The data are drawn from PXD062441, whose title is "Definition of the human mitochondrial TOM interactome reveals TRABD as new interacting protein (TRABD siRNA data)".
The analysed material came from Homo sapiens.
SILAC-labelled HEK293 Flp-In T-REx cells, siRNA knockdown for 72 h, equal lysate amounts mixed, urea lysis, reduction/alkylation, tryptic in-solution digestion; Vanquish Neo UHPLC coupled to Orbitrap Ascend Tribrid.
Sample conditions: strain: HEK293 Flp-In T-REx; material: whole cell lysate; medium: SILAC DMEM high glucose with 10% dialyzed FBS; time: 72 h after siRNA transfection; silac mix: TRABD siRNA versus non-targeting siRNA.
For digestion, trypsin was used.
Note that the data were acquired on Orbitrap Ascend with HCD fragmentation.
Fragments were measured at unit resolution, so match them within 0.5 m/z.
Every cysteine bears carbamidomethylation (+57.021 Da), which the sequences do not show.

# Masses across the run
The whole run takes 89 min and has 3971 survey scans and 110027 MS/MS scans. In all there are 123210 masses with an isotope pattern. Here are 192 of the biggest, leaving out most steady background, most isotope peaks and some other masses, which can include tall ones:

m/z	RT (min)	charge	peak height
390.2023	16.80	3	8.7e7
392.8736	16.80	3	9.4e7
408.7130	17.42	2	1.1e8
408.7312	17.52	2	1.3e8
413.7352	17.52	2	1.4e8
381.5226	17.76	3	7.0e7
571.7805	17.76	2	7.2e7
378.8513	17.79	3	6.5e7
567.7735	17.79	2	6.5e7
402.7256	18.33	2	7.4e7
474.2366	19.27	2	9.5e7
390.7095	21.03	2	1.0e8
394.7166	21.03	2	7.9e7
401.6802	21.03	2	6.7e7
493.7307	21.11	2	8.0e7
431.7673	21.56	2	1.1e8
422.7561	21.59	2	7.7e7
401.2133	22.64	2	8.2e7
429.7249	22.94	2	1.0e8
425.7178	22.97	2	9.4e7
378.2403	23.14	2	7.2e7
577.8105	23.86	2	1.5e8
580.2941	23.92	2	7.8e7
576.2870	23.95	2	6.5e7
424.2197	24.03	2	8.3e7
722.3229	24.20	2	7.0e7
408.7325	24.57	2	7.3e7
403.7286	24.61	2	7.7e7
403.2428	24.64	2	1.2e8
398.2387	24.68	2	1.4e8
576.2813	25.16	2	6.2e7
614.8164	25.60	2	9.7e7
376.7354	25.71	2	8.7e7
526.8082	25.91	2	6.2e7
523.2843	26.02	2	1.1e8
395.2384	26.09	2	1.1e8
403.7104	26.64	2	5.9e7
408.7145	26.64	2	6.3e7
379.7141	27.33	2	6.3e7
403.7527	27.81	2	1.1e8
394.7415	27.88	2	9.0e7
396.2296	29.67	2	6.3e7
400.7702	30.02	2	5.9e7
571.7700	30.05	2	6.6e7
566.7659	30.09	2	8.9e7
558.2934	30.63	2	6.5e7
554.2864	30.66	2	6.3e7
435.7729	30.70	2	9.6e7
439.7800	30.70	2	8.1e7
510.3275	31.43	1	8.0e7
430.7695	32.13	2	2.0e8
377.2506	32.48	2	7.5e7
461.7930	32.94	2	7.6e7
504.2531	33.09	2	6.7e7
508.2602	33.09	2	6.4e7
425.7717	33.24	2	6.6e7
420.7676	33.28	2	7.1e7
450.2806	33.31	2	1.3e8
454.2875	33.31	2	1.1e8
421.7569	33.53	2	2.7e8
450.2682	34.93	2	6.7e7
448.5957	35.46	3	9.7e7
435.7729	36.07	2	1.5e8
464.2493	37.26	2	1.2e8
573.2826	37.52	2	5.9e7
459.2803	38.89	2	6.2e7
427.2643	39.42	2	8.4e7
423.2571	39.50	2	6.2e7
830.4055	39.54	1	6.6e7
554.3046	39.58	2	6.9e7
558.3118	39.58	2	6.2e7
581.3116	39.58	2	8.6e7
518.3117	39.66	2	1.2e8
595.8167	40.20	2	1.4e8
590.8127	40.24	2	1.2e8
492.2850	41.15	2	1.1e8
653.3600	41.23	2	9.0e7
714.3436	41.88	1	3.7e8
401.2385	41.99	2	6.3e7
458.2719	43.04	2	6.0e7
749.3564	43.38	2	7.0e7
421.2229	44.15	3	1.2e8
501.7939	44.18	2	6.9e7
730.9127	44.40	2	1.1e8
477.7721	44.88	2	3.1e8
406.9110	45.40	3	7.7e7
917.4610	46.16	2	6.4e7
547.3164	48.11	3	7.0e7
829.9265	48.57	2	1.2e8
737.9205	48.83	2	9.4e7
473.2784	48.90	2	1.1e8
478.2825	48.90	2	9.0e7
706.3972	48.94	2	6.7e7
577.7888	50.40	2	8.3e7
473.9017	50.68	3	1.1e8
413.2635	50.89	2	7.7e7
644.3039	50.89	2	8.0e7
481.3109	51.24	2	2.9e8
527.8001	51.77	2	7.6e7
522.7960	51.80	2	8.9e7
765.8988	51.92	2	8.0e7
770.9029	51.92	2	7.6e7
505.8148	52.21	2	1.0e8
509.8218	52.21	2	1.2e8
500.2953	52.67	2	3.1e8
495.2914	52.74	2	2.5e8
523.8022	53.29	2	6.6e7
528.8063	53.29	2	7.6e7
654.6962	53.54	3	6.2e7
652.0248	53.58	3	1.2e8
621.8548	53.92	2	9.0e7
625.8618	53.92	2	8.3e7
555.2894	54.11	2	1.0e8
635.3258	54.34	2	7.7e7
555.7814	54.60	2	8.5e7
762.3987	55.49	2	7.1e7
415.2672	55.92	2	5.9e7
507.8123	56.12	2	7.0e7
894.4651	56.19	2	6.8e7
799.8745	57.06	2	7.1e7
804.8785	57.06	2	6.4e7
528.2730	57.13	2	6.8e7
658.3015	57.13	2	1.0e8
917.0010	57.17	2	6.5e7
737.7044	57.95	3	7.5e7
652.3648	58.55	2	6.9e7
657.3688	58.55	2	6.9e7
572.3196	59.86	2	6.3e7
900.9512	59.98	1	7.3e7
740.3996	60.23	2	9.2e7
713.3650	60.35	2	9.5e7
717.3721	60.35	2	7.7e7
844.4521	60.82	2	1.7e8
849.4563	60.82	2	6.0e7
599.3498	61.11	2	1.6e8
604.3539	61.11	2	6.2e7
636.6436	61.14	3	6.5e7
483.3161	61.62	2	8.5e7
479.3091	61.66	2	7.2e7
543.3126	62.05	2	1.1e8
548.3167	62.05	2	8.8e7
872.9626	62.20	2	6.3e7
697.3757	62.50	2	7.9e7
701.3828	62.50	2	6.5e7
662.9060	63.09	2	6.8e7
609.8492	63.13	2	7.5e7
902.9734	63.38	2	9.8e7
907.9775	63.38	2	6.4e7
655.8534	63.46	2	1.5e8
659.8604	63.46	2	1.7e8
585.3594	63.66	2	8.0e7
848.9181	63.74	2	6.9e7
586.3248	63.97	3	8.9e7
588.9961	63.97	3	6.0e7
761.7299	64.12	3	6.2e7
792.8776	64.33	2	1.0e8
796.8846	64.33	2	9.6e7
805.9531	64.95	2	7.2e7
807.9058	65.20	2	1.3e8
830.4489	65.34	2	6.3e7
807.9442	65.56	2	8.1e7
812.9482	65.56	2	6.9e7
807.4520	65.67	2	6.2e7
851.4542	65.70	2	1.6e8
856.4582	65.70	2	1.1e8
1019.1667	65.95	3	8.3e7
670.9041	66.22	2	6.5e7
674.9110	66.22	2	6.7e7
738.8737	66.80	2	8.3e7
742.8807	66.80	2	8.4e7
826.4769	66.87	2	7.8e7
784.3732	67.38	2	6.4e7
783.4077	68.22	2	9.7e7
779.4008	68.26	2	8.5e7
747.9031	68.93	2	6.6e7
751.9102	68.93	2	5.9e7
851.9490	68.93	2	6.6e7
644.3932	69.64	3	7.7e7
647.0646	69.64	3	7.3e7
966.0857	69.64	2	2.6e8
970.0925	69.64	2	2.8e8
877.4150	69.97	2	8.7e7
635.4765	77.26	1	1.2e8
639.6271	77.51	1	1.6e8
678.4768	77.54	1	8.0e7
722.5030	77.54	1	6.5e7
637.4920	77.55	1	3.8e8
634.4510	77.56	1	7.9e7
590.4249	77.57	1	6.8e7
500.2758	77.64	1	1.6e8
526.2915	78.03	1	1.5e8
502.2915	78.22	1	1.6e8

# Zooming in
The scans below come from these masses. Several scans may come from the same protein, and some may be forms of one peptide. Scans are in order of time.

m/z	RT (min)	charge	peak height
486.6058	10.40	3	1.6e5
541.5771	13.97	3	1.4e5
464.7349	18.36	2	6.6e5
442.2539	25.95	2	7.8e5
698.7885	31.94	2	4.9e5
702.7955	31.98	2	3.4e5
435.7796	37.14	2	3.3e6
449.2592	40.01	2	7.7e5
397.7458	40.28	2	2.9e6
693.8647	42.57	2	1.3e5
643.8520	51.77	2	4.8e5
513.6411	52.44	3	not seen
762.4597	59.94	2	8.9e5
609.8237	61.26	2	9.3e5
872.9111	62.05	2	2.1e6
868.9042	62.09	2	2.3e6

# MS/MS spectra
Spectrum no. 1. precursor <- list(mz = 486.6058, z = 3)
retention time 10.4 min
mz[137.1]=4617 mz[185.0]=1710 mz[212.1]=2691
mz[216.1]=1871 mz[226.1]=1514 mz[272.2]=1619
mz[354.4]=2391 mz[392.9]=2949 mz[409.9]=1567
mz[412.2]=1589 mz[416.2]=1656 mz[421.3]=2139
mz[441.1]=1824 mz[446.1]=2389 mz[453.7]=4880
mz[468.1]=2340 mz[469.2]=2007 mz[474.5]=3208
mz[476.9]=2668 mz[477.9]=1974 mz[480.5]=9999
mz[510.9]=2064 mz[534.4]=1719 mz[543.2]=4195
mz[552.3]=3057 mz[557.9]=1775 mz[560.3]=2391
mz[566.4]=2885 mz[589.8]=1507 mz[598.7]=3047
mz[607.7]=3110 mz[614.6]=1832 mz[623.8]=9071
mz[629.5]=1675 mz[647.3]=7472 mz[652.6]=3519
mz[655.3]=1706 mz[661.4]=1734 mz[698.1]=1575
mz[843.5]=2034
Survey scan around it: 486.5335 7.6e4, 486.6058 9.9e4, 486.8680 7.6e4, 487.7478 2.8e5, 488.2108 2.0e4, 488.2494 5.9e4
Potential peptides:
1) R[Label:13C(6)15N(4)]R[Label:13C(6)15N(4)]PENPK[Label:13C(6)15N(2)]PQDGK[Label:13C(6)15N(2)] (confidence 0.99)
Protein: Y-box-binding protein 1 (YBX1, P67809)
Peak annotations: y1-H2O = 137.1 | y2 = 212.1 | b3-H2O = 412.2 | b7 2+ = 453.7 | p-H2O 3+ = 480.5 | y5 = 552.3 | b9 2+ = 566.4 | b10 2+ = 623.8 | b11 2+ = 652.6 | b5-H2O = 655.3

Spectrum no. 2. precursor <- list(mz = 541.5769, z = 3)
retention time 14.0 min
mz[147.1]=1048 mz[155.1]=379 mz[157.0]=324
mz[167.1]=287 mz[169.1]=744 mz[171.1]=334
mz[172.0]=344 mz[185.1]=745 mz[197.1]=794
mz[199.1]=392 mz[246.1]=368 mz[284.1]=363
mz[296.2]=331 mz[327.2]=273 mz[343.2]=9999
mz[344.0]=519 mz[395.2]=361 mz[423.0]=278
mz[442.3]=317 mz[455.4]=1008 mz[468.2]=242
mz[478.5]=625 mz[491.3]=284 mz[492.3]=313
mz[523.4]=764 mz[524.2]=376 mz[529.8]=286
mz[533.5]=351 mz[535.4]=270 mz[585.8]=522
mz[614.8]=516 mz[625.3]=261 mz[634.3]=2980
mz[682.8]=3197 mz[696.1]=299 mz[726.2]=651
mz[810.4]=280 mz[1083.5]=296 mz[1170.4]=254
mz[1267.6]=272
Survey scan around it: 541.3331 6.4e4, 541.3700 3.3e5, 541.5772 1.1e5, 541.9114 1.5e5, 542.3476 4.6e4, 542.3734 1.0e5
Potential peptides:
1) GNSPPSSGEACR[Label:13C(6)15N(4)]EEK[Label:13C(6)15N(2)] (confidence 0.99)
Protein: N-alpha-acetyltransferase 10 (NAA10, P41227)
Peak annotations: b2 = 172.0 | y2 = 284.1 | y3-H2O = 395.2 | y12 3+ = 455.4 | y10 2+ = 585.8 | y11-H2O 2+ = 625.3 | y11 2+ = 634.3 | y12 2+ = 682.8 | y6 = 810.4 | y9 = 1083.5 | y10 = 1170.4 | y11 = 1267.6

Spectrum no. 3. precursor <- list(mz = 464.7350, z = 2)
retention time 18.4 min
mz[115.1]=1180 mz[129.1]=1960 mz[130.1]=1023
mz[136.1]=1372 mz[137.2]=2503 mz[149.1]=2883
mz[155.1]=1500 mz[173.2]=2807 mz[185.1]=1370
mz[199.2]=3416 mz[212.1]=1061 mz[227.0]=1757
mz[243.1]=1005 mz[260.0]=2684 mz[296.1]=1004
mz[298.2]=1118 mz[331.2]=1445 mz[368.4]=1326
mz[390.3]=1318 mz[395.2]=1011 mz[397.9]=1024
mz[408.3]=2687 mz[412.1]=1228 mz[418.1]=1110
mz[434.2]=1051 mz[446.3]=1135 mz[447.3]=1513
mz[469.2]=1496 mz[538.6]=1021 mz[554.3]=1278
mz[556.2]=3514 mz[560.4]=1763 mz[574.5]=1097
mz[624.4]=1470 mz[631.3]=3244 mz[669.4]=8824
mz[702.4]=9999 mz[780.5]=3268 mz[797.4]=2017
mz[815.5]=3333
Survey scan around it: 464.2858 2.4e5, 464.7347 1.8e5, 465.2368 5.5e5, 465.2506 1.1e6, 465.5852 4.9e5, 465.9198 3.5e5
Potential peptides:
1) MQLSGEGAK[Label:13C(6)15N(2)] (confidence 0.99)
Protein: Mitochondrial 2-oxoglutarate/malate carrier protein (SLC25A11, Q02978)
Peak annotations: y1-H2O = 137.2 | y1 = 155.1 | b2-NH3 = 243.1 | b2 = 260.0 | y4-NH3 = 395.2 | y4 = 412.1 | y5 = 469.2 | y6 = 556.2 | y7 = 669.4 | y8 = 797.4

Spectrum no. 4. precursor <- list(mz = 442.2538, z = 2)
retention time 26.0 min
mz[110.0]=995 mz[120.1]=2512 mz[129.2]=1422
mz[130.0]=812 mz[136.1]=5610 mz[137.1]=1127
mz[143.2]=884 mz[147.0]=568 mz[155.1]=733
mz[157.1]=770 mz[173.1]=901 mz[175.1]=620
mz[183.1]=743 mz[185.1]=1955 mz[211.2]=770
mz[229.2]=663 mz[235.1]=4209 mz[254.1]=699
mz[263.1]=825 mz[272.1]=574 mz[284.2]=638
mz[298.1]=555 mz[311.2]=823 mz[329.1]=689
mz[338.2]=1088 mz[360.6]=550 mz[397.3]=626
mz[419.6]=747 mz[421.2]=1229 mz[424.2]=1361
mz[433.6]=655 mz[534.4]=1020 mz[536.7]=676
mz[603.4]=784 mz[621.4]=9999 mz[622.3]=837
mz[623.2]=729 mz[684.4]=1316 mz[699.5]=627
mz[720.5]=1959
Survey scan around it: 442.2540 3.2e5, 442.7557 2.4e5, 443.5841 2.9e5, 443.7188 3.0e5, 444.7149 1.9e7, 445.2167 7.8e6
Potential peptides:
1) YVSLHVR[Label:13C(6)15N(4)] (confidence 0.99)
Protein: N-alpha-acetyltransferase 10 (NAA10, P41227) (or a close relative)
Peak annotations: imm. H = 110.0 | y1 = 185.1 | a2 = 235.1 | b2 = 263.1 | y2 = 284.2 | y5 2+ = 311.2 | y3 = 421.2 | y4 = 534.4 | y5-H2O = 603.4 | y5 = 621.4 | y5 isotope = 622.3 | b6 = 699.5 | y6 = 720.5

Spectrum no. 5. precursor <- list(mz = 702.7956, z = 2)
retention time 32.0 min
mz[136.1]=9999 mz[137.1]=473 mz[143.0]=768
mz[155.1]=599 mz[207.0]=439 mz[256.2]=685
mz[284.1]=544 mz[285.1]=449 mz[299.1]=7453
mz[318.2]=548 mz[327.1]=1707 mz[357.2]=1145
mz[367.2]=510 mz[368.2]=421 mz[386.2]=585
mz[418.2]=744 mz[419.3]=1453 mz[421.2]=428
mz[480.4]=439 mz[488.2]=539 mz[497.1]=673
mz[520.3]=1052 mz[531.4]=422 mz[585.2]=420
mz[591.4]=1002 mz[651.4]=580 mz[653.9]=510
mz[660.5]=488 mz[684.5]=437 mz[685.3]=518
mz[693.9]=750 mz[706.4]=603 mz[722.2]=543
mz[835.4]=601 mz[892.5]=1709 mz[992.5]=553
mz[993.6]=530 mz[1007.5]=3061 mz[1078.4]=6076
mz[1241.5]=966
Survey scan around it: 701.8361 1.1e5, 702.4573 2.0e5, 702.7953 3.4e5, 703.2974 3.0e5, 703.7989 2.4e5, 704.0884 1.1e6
Potential peptides:
1) YYADGEDAYAMK[Label:13C(6)15N(2)] (confidence 0.99)
Protein: N-alpha-acetyltransferase 10 (NAA10, P41227) (or a close relative)
Peak annotations: y1 = 155.1 | a2 = 299.1 | b2 = 327.1 | y3 = 357.2 | y7 2+ = 418.2 | y4 = 520.3 | y5 = 591.4 | p-H2O 2+ = 693.9 | y6 = 706.4 | y7 = 835.4 | y8 = 892.5 | y9 = 1007.5 | y10 = 1078.4 | y11 = 1241.5

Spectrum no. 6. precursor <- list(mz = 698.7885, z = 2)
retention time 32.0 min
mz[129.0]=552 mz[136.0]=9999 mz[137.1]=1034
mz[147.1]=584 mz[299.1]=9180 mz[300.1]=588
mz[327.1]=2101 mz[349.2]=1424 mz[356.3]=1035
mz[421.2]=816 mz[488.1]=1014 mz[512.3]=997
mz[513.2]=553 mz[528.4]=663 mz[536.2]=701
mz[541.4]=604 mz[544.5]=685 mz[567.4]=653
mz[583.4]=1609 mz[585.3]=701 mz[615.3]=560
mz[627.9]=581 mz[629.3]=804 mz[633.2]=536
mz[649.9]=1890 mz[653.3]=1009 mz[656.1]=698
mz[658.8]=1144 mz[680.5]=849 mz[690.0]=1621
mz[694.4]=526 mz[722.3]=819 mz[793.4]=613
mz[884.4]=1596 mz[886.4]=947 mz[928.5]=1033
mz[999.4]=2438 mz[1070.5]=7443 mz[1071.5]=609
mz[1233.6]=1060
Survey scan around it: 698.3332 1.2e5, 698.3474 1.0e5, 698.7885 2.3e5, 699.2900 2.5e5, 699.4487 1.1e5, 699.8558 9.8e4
Against scan 5, this peptide measures about 8.01 Da lighter. Shared peaks include scan 5's b2. Shifted by that mass: that scan's y1 to 147.1, y3 to 349.2, y4 to 512.3, y5 to 583.4, y8 to 884.4.
Potential peptides:
1) YYADGEDAYAMK (confidence 0.99)
Protein: N-alpha-acetyltransferase 10 (NAA10, P41227) (or a close relative)
Peak annotations: y1-H2O = 129.0 | y1 = 147.1 | a2 = 299.1 | b2 = 327.1 | y3 = 349.2 | y4 = 512.3 | b4 = 513.2 | y10 2+ = 536.2 | y5 = 583.4 | p-H2O 2+ = 690.0 | y8 = 884.4 | y9 = 999.4 | y10 = 1070.5 | y10 isotope = 1071.5 | y11 = 1233.6

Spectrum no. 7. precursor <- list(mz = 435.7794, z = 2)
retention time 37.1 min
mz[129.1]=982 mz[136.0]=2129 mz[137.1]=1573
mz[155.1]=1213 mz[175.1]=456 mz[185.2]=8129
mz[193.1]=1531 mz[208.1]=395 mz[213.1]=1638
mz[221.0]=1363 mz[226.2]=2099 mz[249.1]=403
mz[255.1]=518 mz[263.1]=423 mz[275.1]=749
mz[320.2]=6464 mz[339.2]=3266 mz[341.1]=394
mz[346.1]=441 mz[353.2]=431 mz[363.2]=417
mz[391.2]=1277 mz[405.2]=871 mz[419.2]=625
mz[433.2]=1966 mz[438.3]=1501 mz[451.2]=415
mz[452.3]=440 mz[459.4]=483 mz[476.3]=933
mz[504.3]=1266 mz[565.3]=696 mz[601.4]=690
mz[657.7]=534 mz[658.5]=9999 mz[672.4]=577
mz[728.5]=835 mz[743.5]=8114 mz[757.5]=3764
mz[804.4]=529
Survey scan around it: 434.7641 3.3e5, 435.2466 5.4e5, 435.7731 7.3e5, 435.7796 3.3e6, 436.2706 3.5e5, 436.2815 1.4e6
Potential peptides:
1) IVGYVLAK[Label:13C(6)15N(2)] (confidence 0.99)
Protein: N-alpha-acetyltransferase 10 (NAA10, P41227) (or a close relative)
Peak annotations: imm. Y = 136.0 | y1 = 155.1 | a2 = 185.2 | y2-H2O = 208.1 | b2 = 213.1 | y2 = 226.2 | y3 = 339.2 | a4 = 405.2 | b4 = 433.2 | y4 = 438.3 | a5 = 504.3 | y5 = 601.4 | y6 = 658.5 | y7 = 757.5

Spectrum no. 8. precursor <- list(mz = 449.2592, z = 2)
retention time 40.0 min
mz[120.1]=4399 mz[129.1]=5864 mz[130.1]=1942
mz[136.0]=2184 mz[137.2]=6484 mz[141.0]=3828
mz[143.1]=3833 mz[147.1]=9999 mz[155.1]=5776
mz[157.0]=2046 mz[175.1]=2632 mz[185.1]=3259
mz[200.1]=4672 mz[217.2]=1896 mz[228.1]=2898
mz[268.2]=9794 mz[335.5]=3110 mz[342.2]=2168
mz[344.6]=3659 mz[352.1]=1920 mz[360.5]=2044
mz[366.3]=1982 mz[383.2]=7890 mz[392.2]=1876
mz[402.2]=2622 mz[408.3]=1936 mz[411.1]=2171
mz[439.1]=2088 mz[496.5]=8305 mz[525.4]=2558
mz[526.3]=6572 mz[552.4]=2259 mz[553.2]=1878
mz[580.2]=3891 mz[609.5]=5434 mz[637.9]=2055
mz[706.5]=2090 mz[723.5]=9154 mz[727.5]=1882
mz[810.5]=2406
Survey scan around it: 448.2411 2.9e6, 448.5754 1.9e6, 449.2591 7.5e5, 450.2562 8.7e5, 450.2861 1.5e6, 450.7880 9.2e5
Potential peptides:
1) SSNLLDLK[Label:13C(6)15N(2)] (confidence 0.99)
Protein: Histone-arginine methyltransferase CARM1 (CARM1, Q86X55)
Peak annotations: y1-H2O = 137.2 | a2 = 147.1 | y1 = 155.1 | b2-H2O = 157.0 | b2 = 175.1 | y2 = 268.2 | y3-NH3 = 366.3 | y3 = 383.2 | b4 = 402.2 | y4 = 496.5 | y5 = 609.5 | y6-NH3 = 706.5 | y6 = 723.5 | y7 = 810.5

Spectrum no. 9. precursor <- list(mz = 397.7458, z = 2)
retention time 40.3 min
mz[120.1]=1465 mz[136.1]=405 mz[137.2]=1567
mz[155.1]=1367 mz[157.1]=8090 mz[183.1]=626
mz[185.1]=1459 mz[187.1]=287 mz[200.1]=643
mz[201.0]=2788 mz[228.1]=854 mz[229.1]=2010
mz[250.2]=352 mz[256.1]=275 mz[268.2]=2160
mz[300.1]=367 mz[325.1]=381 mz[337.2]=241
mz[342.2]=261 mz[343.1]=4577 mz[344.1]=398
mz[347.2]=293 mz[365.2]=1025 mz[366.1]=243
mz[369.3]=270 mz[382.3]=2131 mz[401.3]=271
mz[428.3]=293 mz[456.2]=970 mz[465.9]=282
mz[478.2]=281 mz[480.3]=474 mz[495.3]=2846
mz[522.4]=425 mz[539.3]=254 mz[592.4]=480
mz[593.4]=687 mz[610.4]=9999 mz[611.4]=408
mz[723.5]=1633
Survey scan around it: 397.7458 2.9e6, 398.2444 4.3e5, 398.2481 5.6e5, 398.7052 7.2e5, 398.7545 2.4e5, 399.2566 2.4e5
Potential peptides:
1) ALDLNLK[Label:13C(6)15N(2)] (confidence 0.98)
Protein: Cytochrome b-c1 complex subunit 7 (UQCRB, P14927) (or a close relative)
Peak annotations: y1-H2O = 137.2 | y1 = 155.1 | a2 = 157.1 | b2 = 185.1 | y2-H2O = 250.2 | y2 = 268.2 | b3 = 300.1 | y3-NH3 = 365.2 | y3-NH3 isotope = 366.1 | y3 = 382.3 | y4-NH3 = 478.2 | y4 = 495.3 | y5-H2O = 592.4 | y5-NH3 = 593.4 | y5 = 610.4 | y5 isotope = 611.4 | y6 = 723.5

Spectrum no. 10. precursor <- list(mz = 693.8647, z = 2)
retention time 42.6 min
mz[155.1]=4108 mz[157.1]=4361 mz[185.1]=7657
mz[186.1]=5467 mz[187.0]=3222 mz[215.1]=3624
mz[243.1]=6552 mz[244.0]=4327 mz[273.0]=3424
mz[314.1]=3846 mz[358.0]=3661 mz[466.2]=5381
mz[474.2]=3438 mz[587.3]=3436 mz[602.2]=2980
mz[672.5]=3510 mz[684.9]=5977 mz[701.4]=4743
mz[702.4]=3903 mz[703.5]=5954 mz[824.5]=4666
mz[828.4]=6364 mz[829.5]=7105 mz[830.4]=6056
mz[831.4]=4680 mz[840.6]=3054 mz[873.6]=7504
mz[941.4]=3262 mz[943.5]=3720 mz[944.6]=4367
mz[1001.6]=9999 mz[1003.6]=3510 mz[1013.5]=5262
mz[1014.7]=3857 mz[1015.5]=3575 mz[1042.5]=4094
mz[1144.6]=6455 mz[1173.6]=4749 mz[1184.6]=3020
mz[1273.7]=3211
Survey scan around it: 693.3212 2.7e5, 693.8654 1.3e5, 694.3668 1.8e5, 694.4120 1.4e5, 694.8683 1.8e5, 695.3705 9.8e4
Potential peptides:
1) SPAQYQVVLSER[Label:13C(6)15N(4)] (confidence 0.35)
Protein: Nicotinate phosphoribosyltransferase (NAPRT, Q6XQN6), if the peptide is right
Peak annotations: a2 = 157.1 | y1 or b2 = 185.1 | y2 = 314.1 | y10 2+ = 602.2 | p-H2O 2+ = 684.9 | y7 = 840.6 | b8 = 873.6 | y8 = 1003.6

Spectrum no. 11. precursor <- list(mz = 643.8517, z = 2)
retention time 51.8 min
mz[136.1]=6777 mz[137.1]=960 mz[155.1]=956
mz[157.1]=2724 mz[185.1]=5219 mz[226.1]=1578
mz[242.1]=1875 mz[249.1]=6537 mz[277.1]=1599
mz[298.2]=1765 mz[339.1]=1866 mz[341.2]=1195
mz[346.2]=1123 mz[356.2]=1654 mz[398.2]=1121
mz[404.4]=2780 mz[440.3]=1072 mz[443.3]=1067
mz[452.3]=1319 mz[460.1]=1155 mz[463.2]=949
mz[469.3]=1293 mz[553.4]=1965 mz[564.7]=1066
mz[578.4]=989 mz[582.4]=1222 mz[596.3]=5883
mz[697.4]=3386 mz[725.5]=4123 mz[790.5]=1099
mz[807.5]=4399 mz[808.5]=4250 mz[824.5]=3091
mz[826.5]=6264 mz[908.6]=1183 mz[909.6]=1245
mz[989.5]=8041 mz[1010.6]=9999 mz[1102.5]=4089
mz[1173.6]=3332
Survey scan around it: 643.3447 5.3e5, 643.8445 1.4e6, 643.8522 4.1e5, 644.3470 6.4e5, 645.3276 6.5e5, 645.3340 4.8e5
Potential peptides:
1) YIGEVGDIVVGR[Label:13C(6)15N(4)] (confidence 0.99)
Protein: Exosome complex component RRP4 (EXOSC2, Q13868)
Peak annotations: y1 = 185.1 | y2 = 242.1 | a2 = 249.1 | b2 = 277.1 | y3 = 341.2 | y4 = 440.3 | b4 = 463.2 | y5 = 553.4 | y7 = 725.5 | y8 = 824.5 | y10 = 1010.6 | b11 = 1102.5

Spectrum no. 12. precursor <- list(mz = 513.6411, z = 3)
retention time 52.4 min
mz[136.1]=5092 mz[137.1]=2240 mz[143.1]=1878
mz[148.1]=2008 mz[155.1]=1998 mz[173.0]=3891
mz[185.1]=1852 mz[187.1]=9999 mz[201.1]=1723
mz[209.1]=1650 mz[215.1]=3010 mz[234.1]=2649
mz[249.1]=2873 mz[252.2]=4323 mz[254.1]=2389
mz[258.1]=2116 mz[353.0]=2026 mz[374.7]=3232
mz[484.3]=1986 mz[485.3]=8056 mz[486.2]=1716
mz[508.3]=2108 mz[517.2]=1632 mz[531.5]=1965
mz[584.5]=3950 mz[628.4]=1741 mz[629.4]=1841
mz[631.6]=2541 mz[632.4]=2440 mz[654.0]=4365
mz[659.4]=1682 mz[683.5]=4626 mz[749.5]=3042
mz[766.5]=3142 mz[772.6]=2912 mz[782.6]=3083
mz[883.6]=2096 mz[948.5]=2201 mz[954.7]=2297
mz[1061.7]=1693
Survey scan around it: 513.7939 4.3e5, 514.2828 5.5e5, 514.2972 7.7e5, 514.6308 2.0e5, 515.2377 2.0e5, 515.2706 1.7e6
Potential peptides:
1) DVQEIATVVVPK[Label:13C(6)15N(2)]PK[Label:13C(6)15N(2)] (confidence 0.99)
Protein: Protein LLP homolog (LLPH, Q9BRT6)
Peak annotations: y1 = 155.1 | a2 = 187.1 | b2 = 215.1 | y2-H2O = 234.1 | y2 = 252.2 | y4 = 485.3 | y4 isotope = 486.2 | y5 = 584.5 | y12-H2O 2+ = 654.0 | y6 = 683.5 | y7 = 782.6 | y8 = 883.6 | y9 = 954.7

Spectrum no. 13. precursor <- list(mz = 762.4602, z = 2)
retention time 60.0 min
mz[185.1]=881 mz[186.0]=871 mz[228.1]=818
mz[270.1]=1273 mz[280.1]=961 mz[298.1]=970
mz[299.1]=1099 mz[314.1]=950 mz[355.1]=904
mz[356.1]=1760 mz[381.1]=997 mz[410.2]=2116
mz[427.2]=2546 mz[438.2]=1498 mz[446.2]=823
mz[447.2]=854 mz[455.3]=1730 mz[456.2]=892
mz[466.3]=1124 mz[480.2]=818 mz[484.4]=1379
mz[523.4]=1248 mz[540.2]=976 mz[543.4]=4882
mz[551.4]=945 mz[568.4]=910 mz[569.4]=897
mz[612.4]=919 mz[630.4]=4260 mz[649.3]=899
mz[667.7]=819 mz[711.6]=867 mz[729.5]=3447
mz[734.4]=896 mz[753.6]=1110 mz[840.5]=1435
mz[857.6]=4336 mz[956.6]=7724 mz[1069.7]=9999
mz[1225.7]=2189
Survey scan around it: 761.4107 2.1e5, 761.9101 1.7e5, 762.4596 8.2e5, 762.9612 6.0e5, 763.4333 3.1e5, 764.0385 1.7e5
Potential peptides:
1) LGQGVLVQVSPSLVK (confidence 0.99)
Protein: Exosome complex component RRP4 (EXOSC2, Q13868)
Peak annotations: y2-H2O = 228.1 | b3 = 299.1 | b4 = 356.1 | a5 = 427.2 | b5-NH3 = 438.2 | y4 = 446.2 | b5 = 455.3 | y5 = 543.4 | b6-NH3 = 551.4 | b6 = 568.4 | y6-H2O = 612.4 | y6 = 630.4 | y7 = 729.5 | p-H2O 2+ = 753.6 | y8-NH3 = 840.5 | y8 = 857.6 | y9 = 956.6 | y10 = 1069.7 | y12 = 1225.7

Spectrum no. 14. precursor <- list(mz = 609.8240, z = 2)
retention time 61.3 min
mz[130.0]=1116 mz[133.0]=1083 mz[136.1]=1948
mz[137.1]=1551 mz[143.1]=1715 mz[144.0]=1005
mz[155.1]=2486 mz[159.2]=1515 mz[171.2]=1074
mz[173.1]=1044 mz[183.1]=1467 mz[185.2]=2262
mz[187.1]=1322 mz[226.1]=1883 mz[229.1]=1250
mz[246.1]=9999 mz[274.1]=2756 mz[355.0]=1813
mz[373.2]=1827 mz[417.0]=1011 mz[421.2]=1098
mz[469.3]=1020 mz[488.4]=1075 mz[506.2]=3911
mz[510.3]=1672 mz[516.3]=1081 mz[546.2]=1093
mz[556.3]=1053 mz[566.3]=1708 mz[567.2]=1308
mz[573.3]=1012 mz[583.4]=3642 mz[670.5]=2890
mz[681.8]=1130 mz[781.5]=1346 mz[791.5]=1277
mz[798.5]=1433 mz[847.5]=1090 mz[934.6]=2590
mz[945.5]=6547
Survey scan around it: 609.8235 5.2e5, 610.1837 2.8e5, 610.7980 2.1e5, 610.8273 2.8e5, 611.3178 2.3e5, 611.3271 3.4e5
Potential peptides:
1) CLFQSPLFAK[Label:13C(6)15N(2)] (confidence 0.99)
Protein: Histone-arginine methyltransferase CARM1 (CARM1, Q86X55)
Peak annotations: a1 = 133.0 | y1 = 155.1 | y2 = 226.1 | a2 = 246.1 | b2 = 274.1 | y3 = 373.2 | b3 = 421.2 | y4-NH3 = 469.3 | y5-NH3 = 566.3 | y5 = 583.4 | y6 = 670.5 | y7 = 798.5 | y8 = 945.5

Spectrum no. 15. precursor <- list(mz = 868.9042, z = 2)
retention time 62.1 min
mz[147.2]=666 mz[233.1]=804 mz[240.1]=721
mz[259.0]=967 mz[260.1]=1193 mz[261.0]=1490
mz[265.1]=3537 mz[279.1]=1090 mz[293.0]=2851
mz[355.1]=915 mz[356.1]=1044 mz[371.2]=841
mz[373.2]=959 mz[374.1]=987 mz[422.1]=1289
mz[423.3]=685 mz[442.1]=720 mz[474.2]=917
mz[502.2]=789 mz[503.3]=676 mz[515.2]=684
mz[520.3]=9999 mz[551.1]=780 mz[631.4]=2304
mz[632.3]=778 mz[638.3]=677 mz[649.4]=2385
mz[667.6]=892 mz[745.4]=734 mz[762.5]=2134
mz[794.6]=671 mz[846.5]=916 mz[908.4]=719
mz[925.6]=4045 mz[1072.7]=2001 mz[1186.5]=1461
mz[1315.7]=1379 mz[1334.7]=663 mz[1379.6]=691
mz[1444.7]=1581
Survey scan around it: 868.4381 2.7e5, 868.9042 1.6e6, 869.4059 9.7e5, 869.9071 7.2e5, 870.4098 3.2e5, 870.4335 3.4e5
Potential peptides:
1) YEEENFYLEPYLK (confidence 0.99)
Protein: Cytochrome b-c1 complex subunit 7 (UQCRB, P14927)
Peak annotations: y1 = 147.2 | y2 = 260.1 | a2 = 265.1 | b2 = 293.0 | b3 = 422.1 | y3 = 423.3 | y4-H2O = 502.2 | y4 = 520.3 | b4 = 551.1 | y5-H2O = 631.4 | y5 = 649.4 | y6-NH3 = 745.4 | y6 = 762.5 | y7-NH3 = 908.4 | y7 = 925.6 | y8 = 1072.7 | y9 = 1186.5 | y10 = 1315.7 | y11 = 1444.7

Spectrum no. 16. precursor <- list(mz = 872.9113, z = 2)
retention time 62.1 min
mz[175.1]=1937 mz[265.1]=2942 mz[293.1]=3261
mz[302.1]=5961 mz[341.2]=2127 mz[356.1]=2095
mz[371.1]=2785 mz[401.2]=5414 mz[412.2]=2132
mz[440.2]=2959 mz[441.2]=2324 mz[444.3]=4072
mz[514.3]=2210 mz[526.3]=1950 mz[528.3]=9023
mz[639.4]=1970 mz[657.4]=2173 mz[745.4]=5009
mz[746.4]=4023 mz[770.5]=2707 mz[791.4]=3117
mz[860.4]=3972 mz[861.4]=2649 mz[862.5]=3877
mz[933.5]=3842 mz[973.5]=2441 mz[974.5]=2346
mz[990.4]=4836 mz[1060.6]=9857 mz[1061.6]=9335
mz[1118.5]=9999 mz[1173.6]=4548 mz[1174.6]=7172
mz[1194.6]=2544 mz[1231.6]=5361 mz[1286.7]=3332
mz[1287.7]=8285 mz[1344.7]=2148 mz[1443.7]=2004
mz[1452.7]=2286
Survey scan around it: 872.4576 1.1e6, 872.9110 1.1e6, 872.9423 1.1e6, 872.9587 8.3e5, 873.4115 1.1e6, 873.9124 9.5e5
Against scan 15, the neutral mass is about 8.01 Da heavier. The peaks in common include scan 15's b2. Shifted by that mass: scan 15's y4 to 528.3, y5 to 657.4, y6 to 770.5, y7 to 933.5, y9 to 1194.6.
Potential peptides:
1) YEEENFYLEPYLK[Label:13C(6)15N(2)] (confidence 0.99)
Protein: Cytochrome b-c1 complex subunit 7 (UQCRB, P14927)
Peak annotations: a2 = 265.1 | b2 = 293.1 | y4 = 528.3 | y5-H2O = 639.4 | y5 = 657.4 | y6 = 770.5 | y12 2+ = 791.4 | y7 = 933.5 | y9 = 1194.6 | y11 = 1452.7

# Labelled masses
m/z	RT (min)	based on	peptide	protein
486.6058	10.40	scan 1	R[Label:13C(6)15N(4)]R[Label:13C(6)15N(4)]PENPK[Label:13C(6)15N(2)]PQDGK[Label:13C(6)15N(2)]	YBX1
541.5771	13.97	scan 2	GNSPPSSGEACR[Label:13C(6)15N(4)]EEK[Label:13C(6)15N(2)]	NAA10
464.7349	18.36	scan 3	MQLSGEGAK[Label:13C(6)15N(2)]	SLC25A11
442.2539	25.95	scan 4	YVSLHVR[Label:13C(6)15N(4)]	NAA10 (or a close relative)
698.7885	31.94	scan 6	YYADGEDAYAMK	NAA10 (or a close relative)
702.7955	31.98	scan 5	YYADGEDAYAMK[Label:13C(6)15N(2)]	NAA10 (or a close relative)
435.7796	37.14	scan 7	IVGYVLAK[Label:13C(6)15N(2)]	NAA10 (or a close relative)
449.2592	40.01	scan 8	SSNLLDLK[Label:13C(6)15N(2)]	CARM1
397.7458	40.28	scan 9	ALDLNLK[Label:13C(6)15N(2)]	UQCRB (or a close relative)
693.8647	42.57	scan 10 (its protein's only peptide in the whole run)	SPAQYQVVLSER[Label:13C(6)15N(4)] (only a guess)	NAPRT, if the peptide is right (rests on one peptide)
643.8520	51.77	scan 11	YIGEVGDIVVGR[Label:13C(6)15N(4)]	EXOSC2
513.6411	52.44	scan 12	DVQEIATVVVPK[Label:13C(6)15N(2)]PK[Label:13C(6)15N(2)]	LLPH
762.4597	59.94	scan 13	LGQGVLVQVSPSLVK	EXOSC2
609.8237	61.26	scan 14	CLFQSPLFAK[Label:13C(6)15N(2)]	CARM1
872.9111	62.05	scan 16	YEEENFYLEPYLK[Label:13C(6)15N(2)]	UQCRB
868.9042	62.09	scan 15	YEEENFYLEPYLK	UQCRB

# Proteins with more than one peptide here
- Scans 2, 4, 5, 6 and 7: 4 peptides of N-alpha-acetyltransferase 10 (NAA10, P41227). These scans cover residues 52-59, 106-112, 137-148 and 184-198 of its 235 residues. 3 of the peptides could also come from a close relative.
- Scans 8 and 14: 2 peptides of Histone-arginine methyltransferase CARM1 (CARM1, Q86X55). These scans cover residues 420-429 and 463-470 of its 608 residues.
- Scans 9, 15 and 16: 2 peptides of Cytochrome b-c1 complex subunit 7 (UQCRB, P14927). These scans cover residues 66-72 and 84-96 of its 111 residues. 1 of the peptides could also come from a close relative.
- Scans 11 and 13: 2 peptides of Exosome complex component RRP4 (EXOSC2, Q13868). These scans cover residues 76-87 and 166-180 of its 293 residues.